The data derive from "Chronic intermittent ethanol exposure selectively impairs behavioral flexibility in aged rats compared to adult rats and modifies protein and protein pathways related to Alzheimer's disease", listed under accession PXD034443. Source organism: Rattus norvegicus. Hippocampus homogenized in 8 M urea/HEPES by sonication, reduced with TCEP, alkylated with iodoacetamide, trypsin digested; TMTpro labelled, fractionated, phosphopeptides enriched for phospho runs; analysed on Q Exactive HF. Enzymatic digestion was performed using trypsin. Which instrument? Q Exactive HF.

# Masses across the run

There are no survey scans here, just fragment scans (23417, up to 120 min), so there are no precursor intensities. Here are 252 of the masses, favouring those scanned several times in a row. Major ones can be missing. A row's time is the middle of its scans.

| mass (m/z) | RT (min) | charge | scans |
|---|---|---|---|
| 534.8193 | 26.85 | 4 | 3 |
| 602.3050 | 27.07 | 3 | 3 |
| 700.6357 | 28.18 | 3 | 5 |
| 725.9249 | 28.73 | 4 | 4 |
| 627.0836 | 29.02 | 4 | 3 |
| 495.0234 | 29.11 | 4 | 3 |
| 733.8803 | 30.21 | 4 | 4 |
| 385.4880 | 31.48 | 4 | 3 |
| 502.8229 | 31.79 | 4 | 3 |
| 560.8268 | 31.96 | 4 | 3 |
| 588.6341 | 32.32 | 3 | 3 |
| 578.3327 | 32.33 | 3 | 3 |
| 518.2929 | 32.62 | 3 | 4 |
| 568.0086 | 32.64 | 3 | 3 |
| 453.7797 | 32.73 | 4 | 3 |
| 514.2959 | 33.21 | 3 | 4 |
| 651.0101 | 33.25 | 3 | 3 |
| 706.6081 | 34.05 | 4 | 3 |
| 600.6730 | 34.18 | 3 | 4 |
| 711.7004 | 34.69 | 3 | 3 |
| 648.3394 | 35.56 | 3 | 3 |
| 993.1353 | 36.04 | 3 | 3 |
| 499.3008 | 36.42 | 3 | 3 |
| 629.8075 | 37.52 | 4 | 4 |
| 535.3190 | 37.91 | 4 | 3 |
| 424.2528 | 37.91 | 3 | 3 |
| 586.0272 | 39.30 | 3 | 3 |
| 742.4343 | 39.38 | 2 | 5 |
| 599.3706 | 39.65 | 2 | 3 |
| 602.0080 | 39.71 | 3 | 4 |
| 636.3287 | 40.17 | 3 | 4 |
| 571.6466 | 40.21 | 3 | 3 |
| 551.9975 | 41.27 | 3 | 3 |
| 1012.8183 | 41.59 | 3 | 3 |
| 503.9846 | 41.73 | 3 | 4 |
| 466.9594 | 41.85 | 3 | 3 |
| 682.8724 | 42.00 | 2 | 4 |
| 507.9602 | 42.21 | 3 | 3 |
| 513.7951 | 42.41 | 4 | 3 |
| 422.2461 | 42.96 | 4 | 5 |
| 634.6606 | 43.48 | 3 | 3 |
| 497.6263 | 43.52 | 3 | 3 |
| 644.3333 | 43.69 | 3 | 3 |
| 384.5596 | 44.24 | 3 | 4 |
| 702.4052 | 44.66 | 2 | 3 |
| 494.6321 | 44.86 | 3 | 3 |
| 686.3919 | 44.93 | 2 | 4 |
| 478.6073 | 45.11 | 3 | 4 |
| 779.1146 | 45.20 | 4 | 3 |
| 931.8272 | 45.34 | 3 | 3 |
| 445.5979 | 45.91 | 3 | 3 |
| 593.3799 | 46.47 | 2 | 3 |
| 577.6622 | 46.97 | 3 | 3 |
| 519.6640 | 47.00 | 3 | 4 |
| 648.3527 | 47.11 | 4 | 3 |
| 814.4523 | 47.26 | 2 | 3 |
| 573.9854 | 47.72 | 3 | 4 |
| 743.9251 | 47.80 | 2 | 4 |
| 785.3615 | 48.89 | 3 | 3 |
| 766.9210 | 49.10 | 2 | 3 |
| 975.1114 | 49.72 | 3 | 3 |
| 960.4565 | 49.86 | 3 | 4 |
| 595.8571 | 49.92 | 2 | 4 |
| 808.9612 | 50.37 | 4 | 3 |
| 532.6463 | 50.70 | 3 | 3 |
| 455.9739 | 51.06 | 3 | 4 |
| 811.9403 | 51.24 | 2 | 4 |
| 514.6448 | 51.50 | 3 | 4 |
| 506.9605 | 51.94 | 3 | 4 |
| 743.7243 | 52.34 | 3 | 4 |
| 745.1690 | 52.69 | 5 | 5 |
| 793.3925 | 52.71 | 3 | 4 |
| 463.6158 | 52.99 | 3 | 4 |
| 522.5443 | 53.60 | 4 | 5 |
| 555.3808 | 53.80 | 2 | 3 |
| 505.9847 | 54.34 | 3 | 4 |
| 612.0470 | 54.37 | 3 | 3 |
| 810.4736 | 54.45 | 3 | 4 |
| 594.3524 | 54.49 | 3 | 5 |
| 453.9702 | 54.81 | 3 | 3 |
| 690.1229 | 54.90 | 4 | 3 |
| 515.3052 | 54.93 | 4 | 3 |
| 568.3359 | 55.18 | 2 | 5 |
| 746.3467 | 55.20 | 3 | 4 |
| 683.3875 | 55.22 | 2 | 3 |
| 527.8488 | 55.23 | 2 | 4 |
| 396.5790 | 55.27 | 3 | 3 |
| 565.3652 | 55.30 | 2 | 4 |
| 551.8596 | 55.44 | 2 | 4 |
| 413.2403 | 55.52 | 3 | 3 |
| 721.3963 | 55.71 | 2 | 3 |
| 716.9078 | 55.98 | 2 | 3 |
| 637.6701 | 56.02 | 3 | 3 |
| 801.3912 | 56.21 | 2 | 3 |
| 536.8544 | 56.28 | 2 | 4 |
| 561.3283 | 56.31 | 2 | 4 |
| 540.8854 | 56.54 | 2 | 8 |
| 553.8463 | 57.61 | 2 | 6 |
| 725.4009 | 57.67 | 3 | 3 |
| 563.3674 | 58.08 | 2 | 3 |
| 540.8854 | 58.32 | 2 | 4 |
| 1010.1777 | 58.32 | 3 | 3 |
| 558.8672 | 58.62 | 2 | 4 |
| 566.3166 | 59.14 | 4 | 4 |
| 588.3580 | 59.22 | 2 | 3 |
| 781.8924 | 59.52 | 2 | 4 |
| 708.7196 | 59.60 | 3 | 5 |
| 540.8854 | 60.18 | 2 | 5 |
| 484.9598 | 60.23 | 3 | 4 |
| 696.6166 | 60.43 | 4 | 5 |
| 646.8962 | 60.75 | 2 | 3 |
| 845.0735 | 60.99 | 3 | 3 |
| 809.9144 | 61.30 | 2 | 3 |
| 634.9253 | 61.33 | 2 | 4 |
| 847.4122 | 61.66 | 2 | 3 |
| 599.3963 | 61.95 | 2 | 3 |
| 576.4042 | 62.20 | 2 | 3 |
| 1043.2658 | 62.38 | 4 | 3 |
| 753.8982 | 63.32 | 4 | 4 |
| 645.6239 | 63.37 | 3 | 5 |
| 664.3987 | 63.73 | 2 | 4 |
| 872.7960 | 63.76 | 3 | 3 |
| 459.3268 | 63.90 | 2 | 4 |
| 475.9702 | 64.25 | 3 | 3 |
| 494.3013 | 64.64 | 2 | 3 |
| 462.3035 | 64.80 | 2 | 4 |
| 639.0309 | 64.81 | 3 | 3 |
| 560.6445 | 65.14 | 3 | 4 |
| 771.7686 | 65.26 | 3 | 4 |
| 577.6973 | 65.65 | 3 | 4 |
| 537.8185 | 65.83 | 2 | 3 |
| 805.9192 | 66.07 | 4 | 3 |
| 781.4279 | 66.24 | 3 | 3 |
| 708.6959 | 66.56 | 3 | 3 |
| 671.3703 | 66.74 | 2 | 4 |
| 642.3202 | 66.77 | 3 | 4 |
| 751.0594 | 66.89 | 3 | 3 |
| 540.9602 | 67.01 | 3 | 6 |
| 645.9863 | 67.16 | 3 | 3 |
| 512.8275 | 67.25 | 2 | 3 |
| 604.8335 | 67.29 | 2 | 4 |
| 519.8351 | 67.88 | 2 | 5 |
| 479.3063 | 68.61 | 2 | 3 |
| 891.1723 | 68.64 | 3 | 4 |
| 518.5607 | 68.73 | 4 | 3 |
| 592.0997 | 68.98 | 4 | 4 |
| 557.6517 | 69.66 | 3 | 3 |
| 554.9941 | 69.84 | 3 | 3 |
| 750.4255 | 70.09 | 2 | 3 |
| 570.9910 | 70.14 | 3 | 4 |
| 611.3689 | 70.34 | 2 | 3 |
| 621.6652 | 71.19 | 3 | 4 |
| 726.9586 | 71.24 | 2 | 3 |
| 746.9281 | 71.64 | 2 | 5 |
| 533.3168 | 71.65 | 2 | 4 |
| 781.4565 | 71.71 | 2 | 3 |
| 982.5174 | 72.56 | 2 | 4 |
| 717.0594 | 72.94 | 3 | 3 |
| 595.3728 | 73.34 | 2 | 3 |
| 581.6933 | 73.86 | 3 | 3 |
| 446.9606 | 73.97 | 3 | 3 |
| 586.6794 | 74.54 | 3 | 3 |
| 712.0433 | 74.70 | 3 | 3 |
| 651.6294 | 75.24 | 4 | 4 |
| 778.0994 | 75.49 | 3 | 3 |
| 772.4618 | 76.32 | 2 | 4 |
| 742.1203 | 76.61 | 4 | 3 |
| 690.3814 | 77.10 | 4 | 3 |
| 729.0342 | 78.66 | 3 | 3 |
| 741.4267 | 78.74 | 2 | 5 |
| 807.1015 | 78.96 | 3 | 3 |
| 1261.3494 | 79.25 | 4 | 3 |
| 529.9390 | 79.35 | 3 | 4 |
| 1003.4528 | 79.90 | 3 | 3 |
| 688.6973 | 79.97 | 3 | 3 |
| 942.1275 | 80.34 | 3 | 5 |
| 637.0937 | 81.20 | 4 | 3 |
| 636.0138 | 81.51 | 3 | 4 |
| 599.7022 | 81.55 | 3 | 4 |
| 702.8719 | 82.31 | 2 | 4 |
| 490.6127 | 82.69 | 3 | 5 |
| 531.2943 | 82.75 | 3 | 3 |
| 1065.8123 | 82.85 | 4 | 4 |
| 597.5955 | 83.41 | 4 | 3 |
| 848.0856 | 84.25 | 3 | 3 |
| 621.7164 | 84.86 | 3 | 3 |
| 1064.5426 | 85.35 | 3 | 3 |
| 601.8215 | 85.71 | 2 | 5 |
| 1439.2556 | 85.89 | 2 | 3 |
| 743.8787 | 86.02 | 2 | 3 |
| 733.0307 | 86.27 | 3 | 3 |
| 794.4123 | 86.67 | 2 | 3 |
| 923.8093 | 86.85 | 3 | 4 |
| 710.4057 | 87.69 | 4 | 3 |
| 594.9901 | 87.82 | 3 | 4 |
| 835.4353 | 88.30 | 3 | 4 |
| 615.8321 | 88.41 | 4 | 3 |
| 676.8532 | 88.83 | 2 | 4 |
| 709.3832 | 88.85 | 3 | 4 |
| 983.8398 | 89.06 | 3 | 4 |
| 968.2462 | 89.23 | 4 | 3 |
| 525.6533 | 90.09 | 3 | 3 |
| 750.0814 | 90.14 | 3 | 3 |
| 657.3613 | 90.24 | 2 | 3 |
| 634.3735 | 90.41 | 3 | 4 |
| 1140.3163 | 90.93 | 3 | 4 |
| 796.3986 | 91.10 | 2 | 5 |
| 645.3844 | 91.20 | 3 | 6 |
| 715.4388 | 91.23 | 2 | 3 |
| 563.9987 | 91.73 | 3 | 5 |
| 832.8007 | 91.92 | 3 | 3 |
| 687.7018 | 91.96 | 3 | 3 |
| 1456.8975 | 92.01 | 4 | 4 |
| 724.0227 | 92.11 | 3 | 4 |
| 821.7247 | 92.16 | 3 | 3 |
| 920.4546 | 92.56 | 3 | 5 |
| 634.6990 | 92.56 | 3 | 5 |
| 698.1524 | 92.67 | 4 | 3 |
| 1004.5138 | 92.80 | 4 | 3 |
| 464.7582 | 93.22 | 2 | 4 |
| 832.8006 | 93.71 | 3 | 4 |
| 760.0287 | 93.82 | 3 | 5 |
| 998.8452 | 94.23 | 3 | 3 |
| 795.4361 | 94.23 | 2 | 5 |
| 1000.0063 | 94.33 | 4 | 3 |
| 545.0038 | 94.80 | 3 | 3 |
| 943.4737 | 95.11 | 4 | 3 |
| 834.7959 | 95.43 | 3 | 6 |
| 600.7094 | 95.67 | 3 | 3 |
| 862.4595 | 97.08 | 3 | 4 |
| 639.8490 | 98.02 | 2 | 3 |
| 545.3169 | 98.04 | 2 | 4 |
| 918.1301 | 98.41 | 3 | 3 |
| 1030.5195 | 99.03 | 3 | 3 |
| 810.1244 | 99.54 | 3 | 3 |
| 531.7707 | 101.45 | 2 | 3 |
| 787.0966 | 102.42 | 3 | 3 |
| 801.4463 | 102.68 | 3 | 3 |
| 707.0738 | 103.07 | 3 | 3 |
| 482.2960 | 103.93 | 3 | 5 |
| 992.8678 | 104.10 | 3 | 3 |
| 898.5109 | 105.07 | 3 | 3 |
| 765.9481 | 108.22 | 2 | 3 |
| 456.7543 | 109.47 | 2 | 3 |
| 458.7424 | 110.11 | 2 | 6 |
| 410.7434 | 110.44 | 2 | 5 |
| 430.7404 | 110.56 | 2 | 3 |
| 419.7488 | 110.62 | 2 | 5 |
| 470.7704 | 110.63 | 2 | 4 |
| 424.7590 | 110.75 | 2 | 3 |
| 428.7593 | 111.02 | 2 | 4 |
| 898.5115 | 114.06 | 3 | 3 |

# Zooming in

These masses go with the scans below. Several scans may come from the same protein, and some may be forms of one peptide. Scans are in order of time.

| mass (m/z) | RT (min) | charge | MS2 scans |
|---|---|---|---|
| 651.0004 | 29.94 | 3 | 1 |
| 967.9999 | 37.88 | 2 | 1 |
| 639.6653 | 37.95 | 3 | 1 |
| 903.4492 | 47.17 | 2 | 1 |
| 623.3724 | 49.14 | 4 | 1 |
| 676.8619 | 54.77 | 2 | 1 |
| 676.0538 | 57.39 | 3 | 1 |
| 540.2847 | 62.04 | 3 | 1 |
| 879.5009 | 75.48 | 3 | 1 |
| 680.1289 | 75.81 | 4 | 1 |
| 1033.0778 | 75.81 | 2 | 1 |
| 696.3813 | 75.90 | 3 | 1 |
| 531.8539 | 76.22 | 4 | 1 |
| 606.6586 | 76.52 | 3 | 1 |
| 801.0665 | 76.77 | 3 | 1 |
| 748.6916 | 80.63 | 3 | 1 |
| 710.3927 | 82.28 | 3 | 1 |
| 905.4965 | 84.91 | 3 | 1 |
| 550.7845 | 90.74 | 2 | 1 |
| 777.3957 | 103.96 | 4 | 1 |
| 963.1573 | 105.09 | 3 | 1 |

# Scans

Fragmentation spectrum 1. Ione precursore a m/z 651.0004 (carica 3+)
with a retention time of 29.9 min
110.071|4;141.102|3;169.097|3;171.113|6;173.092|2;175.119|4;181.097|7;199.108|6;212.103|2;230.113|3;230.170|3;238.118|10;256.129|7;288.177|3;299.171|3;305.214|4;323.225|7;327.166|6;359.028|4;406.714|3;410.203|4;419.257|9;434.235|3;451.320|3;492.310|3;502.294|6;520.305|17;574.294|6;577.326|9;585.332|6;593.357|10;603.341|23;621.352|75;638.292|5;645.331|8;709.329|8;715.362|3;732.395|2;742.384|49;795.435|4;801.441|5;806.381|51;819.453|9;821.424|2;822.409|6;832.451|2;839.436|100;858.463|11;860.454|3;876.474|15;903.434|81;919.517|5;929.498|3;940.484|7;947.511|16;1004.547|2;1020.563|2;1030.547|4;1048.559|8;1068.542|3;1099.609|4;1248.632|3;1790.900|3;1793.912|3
Assigned peaks:
ion	m/z
y(1) +R	175.119
y(4) +AST	434.235
y(6) +GM(ox)	638.292
y(7) +A	709.329
y(8) +P	806.381
y(9) +P	903.434
b(1) +(tmtpro)-N	419.257
b(2) +T	520.305
b(3) +T	621.352
b(5) +PT	819.453
b(6) +G	876.474
b(7) +A	947.511
b(8) +T	1048.559
y(6)-CH4SO	574.294
y(8)-CH4SO	742.384
y(9)-CH4SO	839.436
y(10)-CH4SO	940.484
y(12)-CH4SO	1068.542
b(2)-H2O	502.294
b(3)-H2O	603.341
b(5)-H2O	801.441
b(6)-H2O	858.463
b(7)-H2O	929.498
b(8)-H2O	1030.547
a(2)	492.310
a(3)	593.357
a(7)	919.517
a(8)	1020.563
p-NH3³⁺	645.331
PA-CO internal	141.102
PA internal	169.097
TP-CO internal	171.113
AT internal	173.092
TP-H2O internal	181.097
TP internal	199.108
TGA-H2O internal	212.103
TGA internal	230.113
PTG-H2O internal	238.118
PTG internal	256.129
PTGA internal	327.166
intact tag	305.214
First choice: (tmtpro)-NTTPTGATPPAGM(ox)ASTR 99%
Protein: Microtubule-associated protein 4 (Map4, Q5M7W5)

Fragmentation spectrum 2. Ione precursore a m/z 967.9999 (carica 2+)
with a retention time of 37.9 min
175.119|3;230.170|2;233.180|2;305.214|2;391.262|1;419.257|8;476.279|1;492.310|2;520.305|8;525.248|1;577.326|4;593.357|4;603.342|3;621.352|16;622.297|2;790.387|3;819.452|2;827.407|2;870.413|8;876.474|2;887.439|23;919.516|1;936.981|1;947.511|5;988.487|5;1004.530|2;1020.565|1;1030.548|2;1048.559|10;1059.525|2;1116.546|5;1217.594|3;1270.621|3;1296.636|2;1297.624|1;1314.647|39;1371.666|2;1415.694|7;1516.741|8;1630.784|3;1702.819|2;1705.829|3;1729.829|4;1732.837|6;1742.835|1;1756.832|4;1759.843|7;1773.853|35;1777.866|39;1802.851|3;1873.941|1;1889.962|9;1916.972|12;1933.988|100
Relative to scan 1, this peptide measures about 15.99 Da lighter. Shared peaks include that scan's b(1), b(2), b(3), b(5), b(6), b(7), b(8) and y(1). Shifted by that mass: scan 1's y(6) to 622.297, y(8) to 790.387, y(9) to 887.439.
Assigned peaks:
ion	m/z
y(1) +R	175.119
y(6)	622.297
y(8) +PA	790.387
y(9) +P	887.439
y(10) +T	988.487
y(11) +A	1059.525
y(12) +G	1116.546
y(13) +T	1217.594
y(14) +P	1314.647
y(15) +T	1415.694
y(16) +T	1516.741
b(1) +(tmtpro)-N	419.257
b(2) +T	520.305
b(3) +T	621.352
b(5) +PT	819.452
b(6) +G	876.474
b(7) +A	947.511
b(8) +T	1048.559
y(9)-NH3	870.413
y(14)-H2O	1296.636
y(14)-NH3	1297.624
b(3)-H2O	603.342
b(8)-H2O	1030.548
a(1)	391.262
a(2)	492.310
a(3)	593.357
a(7)	919.516
a(8)	1020.565
PPAGMA internal	525.248
intact tag	305.214
First choice: (tmtpro)-NTTPTGATPPAGMASTR 99%
Protein: Microtubule-associated protein 4 (Map4, Q5M7W5)

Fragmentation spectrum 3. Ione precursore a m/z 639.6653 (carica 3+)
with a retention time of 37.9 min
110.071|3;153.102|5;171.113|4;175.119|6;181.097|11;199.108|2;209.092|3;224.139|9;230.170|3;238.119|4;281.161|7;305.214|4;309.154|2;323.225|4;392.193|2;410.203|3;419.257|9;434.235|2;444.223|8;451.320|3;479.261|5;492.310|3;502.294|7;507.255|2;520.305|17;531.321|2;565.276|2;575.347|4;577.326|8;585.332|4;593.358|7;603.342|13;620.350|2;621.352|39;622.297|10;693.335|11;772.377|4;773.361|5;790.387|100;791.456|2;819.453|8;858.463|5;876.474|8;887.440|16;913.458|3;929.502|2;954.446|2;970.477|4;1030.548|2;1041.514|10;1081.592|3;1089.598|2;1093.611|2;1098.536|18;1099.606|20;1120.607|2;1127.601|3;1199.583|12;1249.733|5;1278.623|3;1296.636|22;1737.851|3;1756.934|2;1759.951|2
Compared with scan 2, this peptide measures about 18.01 Da lighter. The peaks in common include scan 2's b(2), b(3), b(5), b(6), y(1), y(6), y(8) and y(9). Shifted by that mass: that scan's b(8) to 1030.548, y(10) to 970.477, y(11) to 1041.514, y(12) to 1098.536, y(13) to 1199.583.
Assigned peaks:
ion	m/z
y(1) +R	175.119
y(4) +AST	434.235
y(5) +M	565.276
y(6) +G	622.297
y(7) +A	693.335
y(8) +P	790.387
y(9) +P	887.440
y(9)²⁺	444.223
y(10) +T(-h2o)	970.477
y(11) +A	1041.514
y(12) +G	1098.536
y(13) +T	1199.583
y(14) +P	1296.636
b(1) +(tmtpro)-N	419.257
b(2) +T	520.305
b(3) +T	621.352
b(5) +PT	819.453
b(6) +G	876.474
b(8) +AT(-h2o)	1030.548
b(9) +P	1127.601
y(8)-H2O	772.377
y(8)-NH3	773.361
y(14)-H2O	1278.623
b(2)-H2O	502.294
b(3)-H2O	603.342
b(6)-H2O	858.463
b(7)-H2O	929.502
a(2)	492.310
a(3)	593.358
a(5)	791.456
a(9)	1099.606
T(-h2o)P-CO internal	153.102
TP-CO internal	171.113
T(-h2o)P internal	181.097
TP internal	199.108
GAT(-h2o)P internal	309.154
PTGAT(-h2o) internal	410.203
PTGAT(-h2o)P internal	507.255
intact tag	305.214
First choice: (tmtpro)-NTTPTGAT(-h2o)PPAGMASTR 85%
Protein: Microtubule-associated protein 4 (Map4, Q5M7W5)

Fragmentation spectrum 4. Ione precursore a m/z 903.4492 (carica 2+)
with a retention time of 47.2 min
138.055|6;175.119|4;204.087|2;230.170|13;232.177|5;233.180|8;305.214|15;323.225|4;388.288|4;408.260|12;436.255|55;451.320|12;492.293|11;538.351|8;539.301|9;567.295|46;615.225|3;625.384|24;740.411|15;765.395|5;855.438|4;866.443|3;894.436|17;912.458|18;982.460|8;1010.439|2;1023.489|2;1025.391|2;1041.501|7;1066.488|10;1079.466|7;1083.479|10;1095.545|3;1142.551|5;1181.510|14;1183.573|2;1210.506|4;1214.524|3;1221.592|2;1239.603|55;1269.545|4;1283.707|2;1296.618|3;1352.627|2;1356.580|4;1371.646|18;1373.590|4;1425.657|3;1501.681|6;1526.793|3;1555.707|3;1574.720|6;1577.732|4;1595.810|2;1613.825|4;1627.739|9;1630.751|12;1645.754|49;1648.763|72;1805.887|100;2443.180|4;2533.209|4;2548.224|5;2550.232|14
Assigned peaks:
ion	m/z
y(1) +K(tmtpro)	451.320
y(2) +S	538.351
y(3) +S	625.384
y(4) +D	740.411
y(5) +D	855.438
y(6) +G	912.458
y(7) +E	1041.501
y(8) +T	1142.551
y(9) +P	1239.603
b(1) +(tmtpro)-M	436.255
b(2) +M	567.295
b(4) +PT	765.395
b(5) +E	894.436
b(7) +GD	1066.488
b(8) +D	1181.510
y(7)-H2O	1023.489
y(9)-H2O	1221.592
y(10)-H2O	1352.627
a(1)	408.260
a(2)	539.301
a(5)	866.443
p	1805.887
PTEGDD internal	615.225
intact tag	305.214
First choice: (tmtpro)-MMPTEGDDSSK(tmtpro) 99%
Protein: Ubiquitin carboxyl-terminal hydrolase 7 (Usp7, Q4VSI4)

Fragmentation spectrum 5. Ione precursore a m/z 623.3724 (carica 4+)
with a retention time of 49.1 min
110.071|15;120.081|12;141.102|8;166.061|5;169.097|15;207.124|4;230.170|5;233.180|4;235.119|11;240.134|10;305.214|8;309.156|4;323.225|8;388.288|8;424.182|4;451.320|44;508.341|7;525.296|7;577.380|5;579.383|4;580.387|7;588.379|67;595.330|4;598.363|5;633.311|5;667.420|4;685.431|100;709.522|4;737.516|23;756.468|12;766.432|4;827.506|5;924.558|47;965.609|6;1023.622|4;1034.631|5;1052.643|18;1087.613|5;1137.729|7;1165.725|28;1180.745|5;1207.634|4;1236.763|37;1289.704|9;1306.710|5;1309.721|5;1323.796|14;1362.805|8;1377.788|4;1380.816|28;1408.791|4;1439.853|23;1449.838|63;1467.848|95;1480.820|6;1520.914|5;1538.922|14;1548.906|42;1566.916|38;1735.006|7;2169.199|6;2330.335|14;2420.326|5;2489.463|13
Assigned peaks:
ion	m/z
y(1) +K(tmtpro)	451.320
y(2) +H	588.379
y(3) +P	685.431
y(4) +A	756.468
y(5) +A	827.506
y(6) +P	924.558
y(7) +V	1023.622
b(1) +(tmtpro)-K(tmtpro)	737.516
b(3) +PM	965.609
b(4) +S	1052.643
b(5) +L	1165.725
b(6) +A	1236.763
b(7) +S	1323.796
b(8) +G	1380.816
b(9) +S	1467.848
b(10) +V	1566.916
b(12) +PA	1735.006
y(3)-H2O	667.420
b(4)-H2O	1034.631
b(8)-H2O	1362.805
b(9)-H2O	1449.838
b(10)-H2O	1548.906
a(1)	709.522
a(5)	1137.729
a(9)	1439.853
a(10)	1538.922
PA-CO internal	141.102
PA internal	169.097
PH-CO internal	207.124
PH internal	235.119
PAA internal	240.134
imm. H	110.071
intact tag	305.214
First choice: (tmtpro)-K(tmtpro)PMSLASGSVPAAPHK(tmtpro) 99%
Protein: Microtubule-associated protein 4 (Map4, Q5M7W5)

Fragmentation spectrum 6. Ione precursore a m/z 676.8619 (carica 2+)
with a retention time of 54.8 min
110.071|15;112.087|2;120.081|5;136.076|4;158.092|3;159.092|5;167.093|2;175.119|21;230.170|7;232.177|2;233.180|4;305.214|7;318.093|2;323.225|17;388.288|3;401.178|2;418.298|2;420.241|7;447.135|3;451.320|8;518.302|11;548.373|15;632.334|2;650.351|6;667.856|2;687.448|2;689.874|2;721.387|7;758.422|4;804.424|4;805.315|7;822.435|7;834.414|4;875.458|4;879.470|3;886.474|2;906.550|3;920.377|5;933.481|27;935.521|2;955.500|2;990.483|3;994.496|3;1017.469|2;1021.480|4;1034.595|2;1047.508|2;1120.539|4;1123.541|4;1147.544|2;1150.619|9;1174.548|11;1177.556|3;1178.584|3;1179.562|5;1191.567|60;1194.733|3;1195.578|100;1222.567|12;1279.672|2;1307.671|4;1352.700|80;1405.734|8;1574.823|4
Assigned peaks:
ion	m/z
y(1) +R	175.119
y(5)	632.334
y(7) +MA	834.414
y(8) +V	933.481
b(1) +(tmtpro)-D	420.241
b(3) +VM	650.351
b(4) +A	721.387
b(5) +T	822.435
b(6) +L	935.521
y(1)-NH3	158.092
y(3)-NH3	401.178
b(5)-H2O	804.424
p-H2O²⁺	667.856
imm. R-NH3	112.087
intact tag	305.214
First choice: (tmtpro)-DVMATLQDR 99%
Protein: FERM and PDZ domain-containing protein 4 (Frmpd3, A0A8I5ZZJ0)

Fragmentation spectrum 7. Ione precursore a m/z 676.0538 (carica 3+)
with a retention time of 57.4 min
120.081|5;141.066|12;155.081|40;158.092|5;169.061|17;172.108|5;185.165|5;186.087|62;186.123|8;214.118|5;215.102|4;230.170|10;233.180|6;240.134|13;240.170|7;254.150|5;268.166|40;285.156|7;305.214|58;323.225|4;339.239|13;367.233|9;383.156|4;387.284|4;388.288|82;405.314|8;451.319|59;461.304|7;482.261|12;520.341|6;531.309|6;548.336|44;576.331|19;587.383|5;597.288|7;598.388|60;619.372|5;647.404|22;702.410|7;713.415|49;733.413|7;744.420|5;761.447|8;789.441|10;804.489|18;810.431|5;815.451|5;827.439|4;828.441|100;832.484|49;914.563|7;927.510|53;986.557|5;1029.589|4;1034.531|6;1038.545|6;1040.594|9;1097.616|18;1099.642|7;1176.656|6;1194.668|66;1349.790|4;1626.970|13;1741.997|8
Assigned peaks:
ion	m/z
y(1) +K(tmtpro)	451.319
y(2) +F	598.388
y(3) +D	713.415
y(4) +D	828.441
y(5) +V	927.510
y(6) +L	1040.594
y(7) +G	1097.616
y(8) +P	1194.668
y(9) +K(tmtpro)	1626.970
y(10) +D	1741.997
b(2) +AN	186.087
b(3) +V	285.156
b(5) +DK(tmtpro)	832.484
b(7) +PG	986.557
b(8) +L	1099.642
y(4)-H2O	810.431
y(8)-H2O	1176.656
b(2)-NH3	169.061
b(4)-NH3	383.156
b(5)-NH3	815.451
a(2)	158.092
a(5)	804.489
PG internal	155.081
NV-CO internal	186.123
NV internal	214.118
VD internal	215.102
PGL internal	268.166
PGLV internal	367.233
PGLVD internal	482.261
DK(tmtpro)-CO internal	520.341
DK(tmtpro) internal	548.336
K(tmtpro)PG internal	587.383
PGLVDD internal	597.288
VDK(tmtpro) internal	647.404
DK(tmtpro)PG internal	702.410
NVDK(tmtpro) internal	761.447
imm. F	120.081
intact tag	305.214
First choice: ANVDK(tmtpro)PGLVDDFK(tmtpro) 99%
Protein: ATP synthase peripheral stalk subunit d, mitochondrial (Atp5pd, P31399)

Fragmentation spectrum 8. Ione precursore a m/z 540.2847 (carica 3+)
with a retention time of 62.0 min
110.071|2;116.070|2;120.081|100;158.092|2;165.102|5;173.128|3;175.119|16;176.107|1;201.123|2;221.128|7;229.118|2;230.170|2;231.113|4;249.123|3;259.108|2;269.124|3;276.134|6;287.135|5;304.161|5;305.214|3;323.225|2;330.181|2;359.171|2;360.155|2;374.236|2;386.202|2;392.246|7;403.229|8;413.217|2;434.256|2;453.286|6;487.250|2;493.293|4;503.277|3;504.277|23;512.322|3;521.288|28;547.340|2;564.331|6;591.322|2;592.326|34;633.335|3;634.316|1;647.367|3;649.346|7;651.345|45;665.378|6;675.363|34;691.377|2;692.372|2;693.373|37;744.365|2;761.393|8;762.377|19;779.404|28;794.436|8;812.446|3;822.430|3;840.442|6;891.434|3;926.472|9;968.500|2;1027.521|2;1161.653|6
Assigned peaks:
ion	m/z
y(1) +R	175.119
y(2) +E	304.161
y(3) +V	403.229
y(4) +T	504.277
y(5) +F	651.345
y(6) +Q	779.404
y(7) +F	926.472
y(8) +T	1027.521
b(1) +(tmtpro)-S	392.246
b(2) +E	521.288
b(3) +A	592.326
b(4) +T	693.373
b(5) +F	840.442
b(6) +Q	968.500
y(1)-NH3	158.092
y(2)-NH3	287.135
y(3)-NH3	386.202
y(4)-NH3	487.250
y(5)-H2O	633.335
y(5)-NH3	634.316
y(6)-H2O	761.393
y(6)-NH3	762.377
b(2)-H2O	503.277
b(4)-H2O	675.363
b(5)-H2O	822.430
a(2)	493.293
a(3)	564.331
a(4)	665.378
a(5)	812.446
TV-CO internal	173.128
TV internal	201.123
TF-CO internal	221.128
VE internal	229.118
TF-H2O internal	231.113
TF internal	249.123
FQ internal	276.134
imm. F	120.081
intact tag	305.214
First choice: (tmtpro)-SEATFQFTVER 99%
Protein: Ubiquitin carboxyl-terminal hydrolase 7 (Usp7, Q4VSI4)

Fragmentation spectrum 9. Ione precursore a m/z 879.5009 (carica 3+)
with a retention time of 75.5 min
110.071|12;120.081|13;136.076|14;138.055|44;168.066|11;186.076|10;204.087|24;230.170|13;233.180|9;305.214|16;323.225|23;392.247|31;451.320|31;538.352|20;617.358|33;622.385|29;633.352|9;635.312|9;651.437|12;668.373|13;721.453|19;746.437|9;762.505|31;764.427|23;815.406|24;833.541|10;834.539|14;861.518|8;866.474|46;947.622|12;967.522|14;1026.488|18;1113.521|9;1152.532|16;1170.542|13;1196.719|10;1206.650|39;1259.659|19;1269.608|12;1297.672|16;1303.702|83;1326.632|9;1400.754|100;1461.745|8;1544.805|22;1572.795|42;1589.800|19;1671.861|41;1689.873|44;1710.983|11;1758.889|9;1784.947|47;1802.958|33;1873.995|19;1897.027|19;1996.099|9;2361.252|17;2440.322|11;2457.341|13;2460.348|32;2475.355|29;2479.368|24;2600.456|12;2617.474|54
Assigned peaks: none
First choice: unidentified

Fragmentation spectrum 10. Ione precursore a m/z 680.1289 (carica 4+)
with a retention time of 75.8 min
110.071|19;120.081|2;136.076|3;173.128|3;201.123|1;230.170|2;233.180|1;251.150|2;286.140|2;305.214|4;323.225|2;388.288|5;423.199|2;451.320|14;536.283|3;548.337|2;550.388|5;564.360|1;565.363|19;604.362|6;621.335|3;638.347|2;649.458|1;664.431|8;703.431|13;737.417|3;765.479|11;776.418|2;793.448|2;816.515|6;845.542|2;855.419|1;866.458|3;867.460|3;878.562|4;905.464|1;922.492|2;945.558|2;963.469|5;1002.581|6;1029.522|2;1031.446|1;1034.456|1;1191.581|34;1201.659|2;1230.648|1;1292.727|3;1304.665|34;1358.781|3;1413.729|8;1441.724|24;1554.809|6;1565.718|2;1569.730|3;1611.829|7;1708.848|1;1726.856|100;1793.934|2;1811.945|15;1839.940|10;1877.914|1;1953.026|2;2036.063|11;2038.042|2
Assigned peaks:
ion	m/z
y(1) +K(tmtpro)	451.320
y(2) +N	565.363
y(3) +V	664.431
y(4) +T	765.479
y(5) +L	878.562
b(5)	963.469
b(7) +ID	1191.581
b(8) +L	1304.665
b(9) +H	1441.724
b(10) +L	1554.809
b(11) +G	1611.829
b(12) +D	1726.856
b(13) +I	1839.940
b(14) +L	1953.026
y(2)-NH3	548.337
b(12)-H2O	1708.848
b(12)-NH3²⁺	855.419
b(15)-H2O	2036.063
a(9)	1413.729
a(13)	1811.945
TV-CO internal	173.128
TV internal	201.123
LH internal	251.150
LGD internal	286.140
HLGD internal	423.199
imm. H	110.071
intact tag	305.214
First choice: (tmtpro)-EREEDIDLHLGDILTVNK(tmtpro) 99%
Protein: Phosphatidylinositol 3-kinase regulatory subunit alpha (Pik3r1, Q63787)
Further peaks fit a co-eluting peptide: (tmtpro)-EGFVEYTEQVVK(tmtpro), 3+, precursor 679.38. Ions: y(2) 550.388, b(3) 638.347, y(3) 649.458, b(4) 737.417, b(5) 866.458, b(6) 1029.522

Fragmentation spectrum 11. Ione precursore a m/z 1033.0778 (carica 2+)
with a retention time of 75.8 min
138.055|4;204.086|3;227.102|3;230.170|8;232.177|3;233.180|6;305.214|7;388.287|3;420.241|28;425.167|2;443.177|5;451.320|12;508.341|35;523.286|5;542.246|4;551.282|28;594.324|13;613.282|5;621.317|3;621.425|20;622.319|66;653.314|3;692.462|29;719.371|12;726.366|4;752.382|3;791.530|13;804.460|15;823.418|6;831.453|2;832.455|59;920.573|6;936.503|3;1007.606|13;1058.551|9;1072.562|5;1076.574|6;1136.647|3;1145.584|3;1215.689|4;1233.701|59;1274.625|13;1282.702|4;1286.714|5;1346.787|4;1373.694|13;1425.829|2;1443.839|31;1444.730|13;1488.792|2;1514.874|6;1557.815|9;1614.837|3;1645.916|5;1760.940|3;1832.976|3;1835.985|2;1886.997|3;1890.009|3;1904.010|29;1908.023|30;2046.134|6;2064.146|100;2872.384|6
Assigned peaks:
ion	m/z
y(1) +K(tmtpro)	451.320
y(2) +G	508.341
y(3) +L	621.425
y(4) +A	692.462
y(5) +V	791.530
y(6) +E	920.573
y(7) +S	1007.606
y(8) +E	1136.647
y(9) +P	1233.701
y(10) +L	1346.787
y(11) +P	1443.839
y(12) +A	1514.874
y(13) +M	1645.916
b(1) +(tmtpro)-D	420.241
b(2) +M	551.282
b(3) +A	622.319
b(4) +P	719.371
b(5) +L	832.455
b(7) +PE	1058.551
b(8) +S	1145.584
b(9) +E	1274.625
b(10) +V	1373.694
b(11) +A	1444.730
b(12) +L	1557.815
b(13) +G	1614.837
y(9)-H2O	1215.689
y(11)-H2O	1425.829
a(2)	523.286
a(3)	594.324
a(5)	804.460
PE internal	227.102
PESE internal	443.177
PESEV internal	542.246
PESEVA internal	613.282
PLPESE internal	653.314
intact tag	305.214
First choice: (tmtpro)-DMAPLPESEVALGK(tmtpro) 99%
Protein: Microtubule-associated protein 4 (Map4, Q5M7W5)

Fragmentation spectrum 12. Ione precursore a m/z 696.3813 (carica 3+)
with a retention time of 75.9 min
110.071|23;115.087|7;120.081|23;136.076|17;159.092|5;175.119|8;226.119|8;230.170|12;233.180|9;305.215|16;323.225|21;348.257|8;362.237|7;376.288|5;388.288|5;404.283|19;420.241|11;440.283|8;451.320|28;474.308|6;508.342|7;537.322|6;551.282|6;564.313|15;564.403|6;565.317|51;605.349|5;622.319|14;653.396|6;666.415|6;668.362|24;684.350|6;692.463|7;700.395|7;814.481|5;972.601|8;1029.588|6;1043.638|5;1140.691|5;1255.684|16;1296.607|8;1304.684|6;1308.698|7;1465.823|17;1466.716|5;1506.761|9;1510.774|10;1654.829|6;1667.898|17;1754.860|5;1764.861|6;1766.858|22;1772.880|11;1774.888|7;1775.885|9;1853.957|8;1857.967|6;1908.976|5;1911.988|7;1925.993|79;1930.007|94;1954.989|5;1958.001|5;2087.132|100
Against scan 11, the neutral mass is about 21.98 Da heavier. The peaks in common include scan 11's b(1), b(2), b(3), y(1), y(2) and y(4). Moved by the same mass: scan 11's b(9) to 1296.607, b(11) to 1466.716, y(7) to 1029.588, y(9) to 1255.684, y(11) to 1465.823.
Assigned peaks:
ion	m/z
y(1) +K(tmtpro)	451.320
y(2) +G	508.342
y(4) +AL	692.463
y(7) +SE(na)V	1029.588
y(9) +PE	1255.684
y(11) +PL	1465.823
y(13) +MA	1667.898
b(1) +(tmtpro)-D	420.241
b(2) +M	551.282
b(3) +A	622.319
b(9)	1296.607
b(11) +VA	1466.716
p	2087.132
intact tag	305.215
First choice: (tmtpro)-DMAPLPESEVALGK(tmtpro) with a sodium ion in place of a proton (+21.982 Da) (unlocalised) 90%
Protein: Microtubule-associated protein 4 (Map4, Q5M7W5)

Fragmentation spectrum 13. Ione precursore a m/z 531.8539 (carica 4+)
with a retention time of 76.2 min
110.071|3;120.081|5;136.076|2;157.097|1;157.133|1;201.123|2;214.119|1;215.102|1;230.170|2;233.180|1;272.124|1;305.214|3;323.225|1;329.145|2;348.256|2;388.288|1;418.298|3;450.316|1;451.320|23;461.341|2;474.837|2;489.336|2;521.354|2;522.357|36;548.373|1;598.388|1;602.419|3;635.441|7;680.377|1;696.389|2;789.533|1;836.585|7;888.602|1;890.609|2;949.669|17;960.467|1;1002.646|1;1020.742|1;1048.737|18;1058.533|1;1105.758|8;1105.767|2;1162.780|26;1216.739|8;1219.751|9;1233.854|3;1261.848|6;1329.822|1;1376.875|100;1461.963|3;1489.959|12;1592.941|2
Assigned peaks:
ion	m/z
y(1) +K(tmtpro)	451.320
y(2) +A	522.357
y(3) +L	635.441
b(2) +(tmtpro)-K(tmtpro)V	836.585
b(3) +I	949.669
b(4) +V	1048.737
b(5) +G	1105.758
b(6) +G	1162.780
b(7) +V	1261.848
b(8) +D	1376.875
b(9) +L	1489.959
a(4)	1020.742
a(7)	1233.854
a(9)	1461.963
VG internal	157.097
VGG internal	214.119
VD internal	215.102
GVD internal	272.124
GGVD internal	329.145
intact tag	305.214
First choice: (tmtpro)-K(tmtpro)VIVGGVDLLAK(tmtpro) 99%
Protein: Kinesin-like protein (Kif3a, A0A8I6AP89)

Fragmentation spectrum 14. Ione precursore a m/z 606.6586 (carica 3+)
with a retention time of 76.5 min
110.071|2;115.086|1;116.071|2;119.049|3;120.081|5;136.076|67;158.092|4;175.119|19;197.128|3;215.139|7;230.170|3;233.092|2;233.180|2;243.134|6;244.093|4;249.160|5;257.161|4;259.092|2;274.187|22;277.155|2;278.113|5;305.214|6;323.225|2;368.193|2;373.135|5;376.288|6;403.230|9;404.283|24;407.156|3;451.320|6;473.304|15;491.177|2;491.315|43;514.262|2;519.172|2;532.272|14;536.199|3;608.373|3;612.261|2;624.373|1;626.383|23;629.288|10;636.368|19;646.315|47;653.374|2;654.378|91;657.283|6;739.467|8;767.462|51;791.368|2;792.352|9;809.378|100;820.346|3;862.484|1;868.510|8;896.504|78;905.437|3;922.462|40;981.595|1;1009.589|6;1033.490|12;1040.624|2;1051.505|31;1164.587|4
Assigned peaks:
ion	m/z
y(1) +R	175.119
y(2) +V	274.187
y(3) +E	403.230
y(4) +E	532.272
y(5) +N	646.315
y(6) +Y	809.378
y(7) +I	922.462
y(8) +E	1051.505
y(9) +L	1164.587
b(1) +(tmtpro)-V	404.283
b(2) +S	491.315
b(3) +Y	654.378
b(4) +L	767.462
b(5) +E	896.504
b(6) +I	1009.589
y(1)-NH3	158.092
y(2)-NH3	257.161
y(4)-H2O	514.262
y(5)-NH3	629.288
y(6)-H2O	791.368
y(6)-NH3	792.352
y(7)-NH3	905.437
y(8)-H2O	1033.490
b(2)-H2O	473.304
b(3)-H2O	636.368
a(1)	376.288
a(3)	626.383
a(4)	739.467
a(5)	868.510
a(6)	981.595
LE-CO internal	215.139
LE internal	243.134
NE internal	244.093
YL-CO internal	249.160
EE internal	259.092
YL internal	277.155
YN internal	278.113
NEE internal	373.135
YNE internal	407.156
YNEE internal	536.199
imm. Y	136.076
intact tag	305.214
First choice: (tmtpro)-VSYLEIYNEEVR 99%
Protein: Kinesin-like protein (Kif3a, A0A8I6AP89)

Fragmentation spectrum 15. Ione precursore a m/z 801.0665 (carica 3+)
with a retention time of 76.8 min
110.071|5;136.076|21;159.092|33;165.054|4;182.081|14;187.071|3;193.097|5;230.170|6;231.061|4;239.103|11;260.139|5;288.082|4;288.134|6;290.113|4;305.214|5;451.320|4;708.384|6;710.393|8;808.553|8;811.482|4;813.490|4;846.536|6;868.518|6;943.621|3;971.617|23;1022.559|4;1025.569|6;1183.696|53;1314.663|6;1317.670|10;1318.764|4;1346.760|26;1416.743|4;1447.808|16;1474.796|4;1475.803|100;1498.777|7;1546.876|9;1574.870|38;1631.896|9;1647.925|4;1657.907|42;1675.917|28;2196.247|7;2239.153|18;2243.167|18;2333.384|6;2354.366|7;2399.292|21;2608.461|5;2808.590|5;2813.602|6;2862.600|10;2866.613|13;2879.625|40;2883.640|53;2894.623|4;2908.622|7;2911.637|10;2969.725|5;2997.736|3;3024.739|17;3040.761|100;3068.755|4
Assigned peaks:
ion	m/z
y(1) +Y	182.081
y(2) +G	239.103
b(2) +(tmtpro)-AK(tmtpro)	808.553
b(3) +Y	971.617
b(5) +PD	1183.696
b(6) +Y	1346.760
b(7) +E	1475.803
b(8) +V	1574.870
b(9) +T	1675.917
b(9)-H2O	1657.907
a(3)	943.621
a(6)	1318.764
a(7)	1447.808
a(8)	1546.876
a(9)	1647.925
AD internal	187.071
DD internal	231.061
TW-CO internal	260.139
DDG internal	288.082
TW internal	288.134
imm. Y	136.076
imm. W	159.092
intact tag	305.214
First choice: (tmtpro)-AK(tmtpro)YPDYEVTWADDGY 99%
Protein: 14 kDa phosphohistidine phosphatase (Phpt1, A6JT83)

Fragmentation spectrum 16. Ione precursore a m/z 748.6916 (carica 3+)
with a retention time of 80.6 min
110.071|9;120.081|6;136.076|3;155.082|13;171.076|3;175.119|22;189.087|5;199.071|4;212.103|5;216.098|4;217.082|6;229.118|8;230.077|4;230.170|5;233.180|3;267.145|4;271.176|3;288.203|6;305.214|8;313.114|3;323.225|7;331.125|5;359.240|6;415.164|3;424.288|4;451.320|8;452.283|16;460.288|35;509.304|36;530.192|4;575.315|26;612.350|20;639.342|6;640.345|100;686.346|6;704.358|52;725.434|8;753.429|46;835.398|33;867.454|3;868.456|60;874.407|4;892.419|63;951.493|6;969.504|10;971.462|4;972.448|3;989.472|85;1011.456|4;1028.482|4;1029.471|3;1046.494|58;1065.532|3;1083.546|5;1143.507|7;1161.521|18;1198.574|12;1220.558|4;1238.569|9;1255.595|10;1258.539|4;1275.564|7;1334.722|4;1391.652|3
Assigned peaks:
ion	m/z
y(1) +R	175.119
y(2) +L	288.203
y(3) +A	359.240
y(4) +T	460.288
y(5) +D	575.315
y(6) +E	704.358
y(7) +M	835.398
y(8) +G	892.419
y(9) +P	989.472
y(10) +G	1046.494
y(11) +D	1161.521
y(12) +N	1275.564
b(1) +(tmtpro)-F	452.283
b(2) +G	509.304
b(3) +M	640.345
b(4) +L	753.429
b(5) +D	868.456
b(6) +T	969.504
b(7) +N	1083.546
b(8) +D	1198.574
b(9) +G	1255.595
y(2)-NH3	271.176
y(6)-H2O	686.346
y(8)-H2O	874.407
y(9)-H2O	971.462
y(9)-NH3	972.448
y(10)-H2O	1028.482
y(10)-NH3	1029.471
y(11)-H2O	1143.507
y(12)-NH3	1258.539
b(6)-H2O	951.493
b(7)-H2O	1065.532
b(9)-NH3	1238.569
b(11)-H2O	1391.652
a(1)	424.288
a(3)	612.350
a(4)	725.434
GP internal	155.082
DT-CO internal	189.087
DT-H2O internal	199.071
GPG internal	212.103
TN internal	216.098
DT internal	217.082
LD internal	229.118
ND internal	230.077
DTN-H2O internal	313.114
DTN internal	331.125
PGME internal	415.164
PGMED internal	530.192
imm. F	120.081
intact tag	305.214
First choice: (tmtpro)-FGMLDTNDGPGMEDTALR 99%
Protein: Myosin phosphatase Rho interacting protein (Mprip, A0A0G2JUR5)

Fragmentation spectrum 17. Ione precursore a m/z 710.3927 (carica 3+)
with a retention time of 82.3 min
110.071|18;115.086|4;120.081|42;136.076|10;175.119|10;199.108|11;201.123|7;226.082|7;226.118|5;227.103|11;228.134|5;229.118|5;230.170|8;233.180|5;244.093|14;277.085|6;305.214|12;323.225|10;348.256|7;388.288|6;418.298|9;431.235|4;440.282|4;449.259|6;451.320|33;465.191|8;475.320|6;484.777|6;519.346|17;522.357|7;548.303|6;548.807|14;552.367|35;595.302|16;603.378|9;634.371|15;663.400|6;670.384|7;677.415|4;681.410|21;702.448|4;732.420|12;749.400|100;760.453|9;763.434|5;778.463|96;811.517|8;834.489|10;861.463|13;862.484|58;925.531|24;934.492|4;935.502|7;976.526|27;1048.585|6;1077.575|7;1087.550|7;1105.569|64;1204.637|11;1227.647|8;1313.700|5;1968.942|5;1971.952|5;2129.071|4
Assigned peaks:
ion	m/z
y(1) +K(tmtpro)	451.320
y(2) +T	552.367
y(3) +E	681.410
y(4) +P	778.463
y(5) +F	925.531
b(2) +(tmtpro)-TI	519.346
b(3) +D	634.371
b(4) +D	749.400
b(5) +L	862.484
b(6) +N	976.526
b(7) +E	1105.569
b(8) +V	1204.637
y(3)-H2O	663.400
y(4)-H2O	760.453
b(7)-H2O	1087.550
a(5)	834.489
a(7)	1077.575
PE-CO internal	199.108
ID-CO internal	201.123
NE-H2O internal	226.082
PE internal	227.103
LN internal	228.134
ID internal	229.118
NE internal	244.093
imm. F	120.081
intact tag	305.214
First choice: (tmtpro)-TIDDLNEVFPETK(tmtpro) 99%
Protein: ATP synthase peripheral stalk subunit d, mitochondrial (Atp5pd, P31399)

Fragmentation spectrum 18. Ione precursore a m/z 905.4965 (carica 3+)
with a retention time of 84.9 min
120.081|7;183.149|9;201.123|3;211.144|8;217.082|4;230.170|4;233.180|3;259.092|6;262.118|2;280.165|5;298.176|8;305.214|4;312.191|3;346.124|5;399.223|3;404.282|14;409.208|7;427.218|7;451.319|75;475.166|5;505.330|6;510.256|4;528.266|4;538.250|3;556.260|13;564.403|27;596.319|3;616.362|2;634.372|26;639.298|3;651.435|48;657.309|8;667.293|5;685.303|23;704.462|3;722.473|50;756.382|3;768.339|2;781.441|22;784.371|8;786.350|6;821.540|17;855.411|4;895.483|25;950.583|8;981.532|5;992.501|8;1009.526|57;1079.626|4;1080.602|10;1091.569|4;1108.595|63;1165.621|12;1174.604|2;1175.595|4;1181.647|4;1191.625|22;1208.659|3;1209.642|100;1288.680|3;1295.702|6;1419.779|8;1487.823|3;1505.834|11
Assigned peaks:
ion	m/z
y(1) +K(tmtpro)	451.319
y(2) +I	564.403
y(3) +S	651.435
y(4) +A	722.473
y(5) +V	821.540
y(6) +E	950.583
y(7) +E	1079.626
y(8) +E	1208.659
y(9) +S	1295.702
y(11) +PL	1505.834
b(1) +(tmtpro)-V	404.282
b(2) +T	505.330
b(3) +E	634.372
b(4) +F	781.441
b(5) +N	895.483
b(6) +N	1009.526
b(7) +V	1108.595
b(8) +T	1209.642
b(10) +PL	1419.779
y(4)-H2O	704.462
y(8)-NH3²⁺	596.319
y(11)-H2O	1487.823
b(3)-H2O	616.362
b(6)-NH3	992.501
b(7)-NH3	1091.569
b(8)-H2O	1191.625
b(9)-H2O	1288.680
a(6)	981.532
a(7)	1080.602
a(8)	1181.647
PL-CO internal	183.149
VT internal	201.123
PL internal	211.144
SE internal	217.082
EE internal	259.092
FN internal	262.118
VTP-H2O internal	280.165
VTP internal	298.176
TPL internal	312.191
SEE internal	346.124
TPLS internal	399.223
PLSE internal	427.218
SEEE internal	475.166
PLSEE internal	556.260
PLSEEE internal	685.303
imm. F	120.081
intact tag	305.214
First choice: (tmtpro)-VTEFNNVTPLSEEEVASIK(tmtpro) 99%
Protein: Microtubule-associated protein 4 (Map4, Q5M7W5)

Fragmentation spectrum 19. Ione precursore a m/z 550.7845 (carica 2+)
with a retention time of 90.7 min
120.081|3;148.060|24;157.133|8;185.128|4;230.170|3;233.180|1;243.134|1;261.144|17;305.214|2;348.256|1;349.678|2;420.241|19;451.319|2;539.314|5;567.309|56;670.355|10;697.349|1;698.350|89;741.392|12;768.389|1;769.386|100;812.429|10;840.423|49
Assigned peaks:
ion	m/z
y(1) +E	148.060
y(2) +L	261.144
b(1) +(tmtpro)-D	420.241
b(2) +F	567.309
b(3) +M	698.350
b(4) +A	769.386
b(5) +A	840.423
y(2)-H2O	243.134
a(2)	539.314
a(3)	670.355
a(4)	741.392
a(5)	812.429
AL-CO internal	157.133
AL internal	185.128
imm. F	120.081
intact tag	305.214
First choice: (tmtpro)-DFMAALE 99%
Protein: Microtubule-associated protein 4 (Map4, Q5M7W5)

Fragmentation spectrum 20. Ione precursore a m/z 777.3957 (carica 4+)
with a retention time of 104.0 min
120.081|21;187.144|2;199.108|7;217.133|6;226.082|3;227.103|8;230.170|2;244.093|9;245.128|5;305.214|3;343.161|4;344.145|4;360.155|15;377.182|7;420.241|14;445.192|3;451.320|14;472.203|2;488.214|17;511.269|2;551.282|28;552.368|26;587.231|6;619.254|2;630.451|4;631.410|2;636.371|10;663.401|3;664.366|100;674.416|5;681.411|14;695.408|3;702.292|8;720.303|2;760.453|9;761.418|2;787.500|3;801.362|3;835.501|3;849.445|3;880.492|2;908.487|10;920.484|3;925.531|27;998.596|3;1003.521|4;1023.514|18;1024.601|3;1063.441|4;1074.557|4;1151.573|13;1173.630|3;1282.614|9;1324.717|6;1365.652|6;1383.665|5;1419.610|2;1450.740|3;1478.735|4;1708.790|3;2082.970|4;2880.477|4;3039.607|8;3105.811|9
Against scan 17, the neutral mass is about 977.40 Da heavier. The peaks in common include that scan's y(1), y(2), y(3) and y(5). Shifted by that mass: that scan's b(7) to 2082.970 (b(15) here).
Assigned peaks:
ion	m/z
y(1) +K(tmtpro)	451.320
y(2) +T	552.368
y(3) +E	681.411
y(5) +FP	925.531
y(6) +V	1024.601
b(1) +(tmtpro)-N(deam)	420.241
b(2) +M	551.282
b(3) +I	664.366
b(4) +P	761.418
b(5) +F	908.487
b(6) +D	1023.514
b(7) +Q	1151.573
b(8) +M	1282.614
b(9) +T	1383.665
b(15)	2082.970
y(3)-H2O	663.401
y(4)-H2O	760.453
b(9)-H2O	1365.652
b(10)-H2O	1478.735
b(12)-H2O	1708.790
a(3)	636.371
a(5)	880.492
PE-CO internal	199.108
PF-CO internal	217.133
PE internal	227.103
DQ internal	244.093
PF internal	245.128
DLN internal	343.161
IDD internal	344.145
PFD internal	360.155
TIDD internal	445.192
DLNE internal	472.203
PFDQ internal	488.214
PFDQM internal	619.254
PFDQMT internal	720.303
imm. F	120.081
intact tag	305.214
First choice: (tmtpro)-N(deam)MIPFDQMTIDDLNEVFPETK(tmtpro) 99%
Protein: ATP synthase peripheral stalk subunit d, mitochondrial (Atp5pd, P31399)

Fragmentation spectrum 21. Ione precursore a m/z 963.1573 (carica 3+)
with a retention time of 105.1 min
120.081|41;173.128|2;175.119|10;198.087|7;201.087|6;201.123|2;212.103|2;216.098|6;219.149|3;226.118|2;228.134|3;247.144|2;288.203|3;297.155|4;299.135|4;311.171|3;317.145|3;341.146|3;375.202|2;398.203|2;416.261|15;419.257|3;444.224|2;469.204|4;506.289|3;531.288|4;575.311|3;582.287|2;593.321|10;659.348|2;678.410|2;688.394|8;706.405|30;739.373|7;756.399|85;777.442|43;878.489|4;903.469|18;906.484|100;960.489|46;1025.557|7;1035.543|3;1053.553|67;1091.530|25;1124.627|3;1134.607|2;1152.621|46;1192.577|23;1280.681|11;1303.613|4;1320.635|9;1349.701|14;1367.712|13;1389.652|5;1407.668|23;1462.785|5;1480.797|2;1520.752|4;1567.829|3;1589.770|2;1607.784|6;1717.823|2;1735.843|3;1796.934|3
Assigned peaks:
ion	m/z
y(1) +R	175.119
y(2) +I	288.203
y(3) +Q	416.261
y(4) +D	531.288
y(5) +Q	659.348
y(6) +P	756.399
y(7) +F	903.469
y(8) +G	960.489
y(9) +M	1091.530
y(10) +T	1192.577
y(11) +Q	1320.635
y(12) +S	1407.668
y(13) +L	1520.752
y(14) +S	1607.784
y(15) +Q	1735.843
b(1) +(tmtpro)-N	419.257
b(2) +S	506.289
b(3) +S	593.321
b(4) +L	706.405
b(5) +A	777.442
b(6) +E	906.484
b(7) +F	1053.553
b(8) +V	1152.621
b(9) +Q	1280.681
b(10) +S	1367.712
b(11) +L	1480.797
b(12) +S	1567.829
b(14) +QT	1796.934
y(6)-NH3	739.373
y(11)-NH3	1303.613
y(12)-H2O	1389.652
y(14)-H2O	1589.770
y(15)-H2O	1717.823
b(3)-H2O	575.311
b(4)-H2O	688.394
b(7)-H2O	1035.543
b(8)-H2O	1134.607
b(10)-H2O	1349.701
b(11)-H2O	1462.785
a(4)	678.410
a(6)	878.489
a(7)	1025.557
a(8)	1124.627
SL-CO internal	173.128
QS-H2O internal	198.087
AE internal	201.087
SL internal	201.123
QS internal	216.098
FV-CO internal	219.149
PQ internal	226.118
VQ internal	228.134
FV internal	247.144
SQT-H2O internal	299.135
SQT internal	317.145
PQD internal	341.146
FVQ internal	375.202
PQDQ internal	469.204
PQDQI internal	582.287
imm. F	120.081
First choice: (tmtpro)-NSSLAEFVQSLSQTMGFPQDQIR 99%
Protein: Ubiquitin carboxyl-terminal hydrolase 7 (Usp7, Q4VSI4)

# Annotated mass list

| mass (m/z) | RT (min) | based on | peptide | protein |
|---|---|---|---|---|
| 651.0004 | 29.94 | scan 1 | (tmtpro)-NTTPTGATPPAGM(ox)ASTR | Map4 |
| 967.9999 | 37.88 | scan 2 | (tmtpro)-NTTPTGATPPAGMASTR | Map4 |
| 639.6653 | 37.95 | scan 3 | (tmtpro)-NTTPTGAT(-h2o)PPAGMASTR | Map4 |
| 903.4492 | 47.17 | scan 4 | (tmtpro)-MMPTEGDDSSK(tmtpro) | Usp7 |
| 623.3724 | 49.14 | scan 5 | (tmtpro)-K(tmtpro)PMSLASGSVPAAPHK(tmtpro) | Map4 |
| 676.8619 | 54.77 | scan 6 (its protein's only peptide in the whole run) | (tmtpro)-DVMATLQDR | Frmpd3 (rests on one peptide) |
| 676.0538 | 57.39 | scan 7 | ANVDK(tmtpro)PGLVDDFK(tmtpro) | Atp5pd |
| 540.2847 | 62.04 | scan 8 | (tmtpro)-SEATFQFTVER | Usp7 |
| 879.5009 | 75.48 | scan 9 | not assigned | - |
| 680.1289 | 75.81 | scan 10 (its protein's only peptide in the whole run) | (tmtpro)-EREEDIDLHLGDILTVNK(tmtpro) | Pik3r1 (rests on one peptide) |
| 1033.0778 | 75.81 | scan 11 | (tmtpro)-DMAPLPESEVALGK(tmtpro) | Map4 |
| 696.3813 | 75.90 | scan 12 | (tmtpro)-DMAPLPESEVALGK(tmtpro) + a sodium ion in place of a proton (+21.982 Da) (site open) | Map4 |
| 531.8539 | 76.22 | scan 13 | (tmtpro)-K(tmtpro)VIVGGVDLLAK(tmtpro) | Kif3a |
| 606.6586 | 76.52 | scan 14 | (tmtpro)-VSYLEIYNEEVR | Kif3a |
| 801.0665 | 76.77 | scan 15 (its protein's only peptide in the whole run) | (tmtpro)-AK(tmtpro)YPDYEVTWADDGY | Phpt1 (rests on one peptide) |
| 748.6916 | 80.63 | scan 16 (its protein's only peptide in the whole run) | (tmtpro)-FGMLDTNDGPGMEDTALR | Mprip (rests on one peptide) |
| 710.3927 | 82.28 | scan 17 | (tmtpro)-TIDDLNEVFPETK(tmtpro) | Atp5pd |
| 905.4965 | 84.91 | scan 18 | (tmtpro)-VTEFNNVTPLSEEEVASIK(tmtpro) | Map4 |
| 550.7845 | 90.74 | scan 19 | (tmtpro)-DFMAALE | Map4 |
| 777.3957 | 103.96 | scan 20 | (tmtpro)-N(deam)MIPFDQMTIDDLNEVFPETK(tmtpro) | Atp5pd |
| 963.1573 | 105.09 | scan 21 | (tmtpro)-NSSLAEFVQSLSQTMGFPQDQIR | Usp7 |

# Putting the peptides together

- Scans 1, 2, 3, 5, 11, 12, 18 and 19: 5 peptides of Microtubule-associated protein 4 (Map4, Q5M7W5). These scans cover residues 24-30, 476-489, 499-517, 711-726 and 846-862 of its 1057 residues.
- Scans 4, 8 and 21: 3 peptides of Ubiquitin carboxyl-terminal hydrolase 7 (Usp7, Q4VSI4). These scans cover residues 68-78, 245-255 and 600-622 of its 1103 residues.
- Scans 7, 17 and 20: 3 peptides of ATP synthase peripheral stalk subunit d, mitochondrial (Atp5pd, P31399). These scans cover residues 59-71 and 124-144 of its 161 residues.
- Scans 13 and 14: 2 peptides of Kinesin-like protein (Kif3a, A0A8I6AP89). These scans cover residues 147-158 and 478-489 of its 720 residues.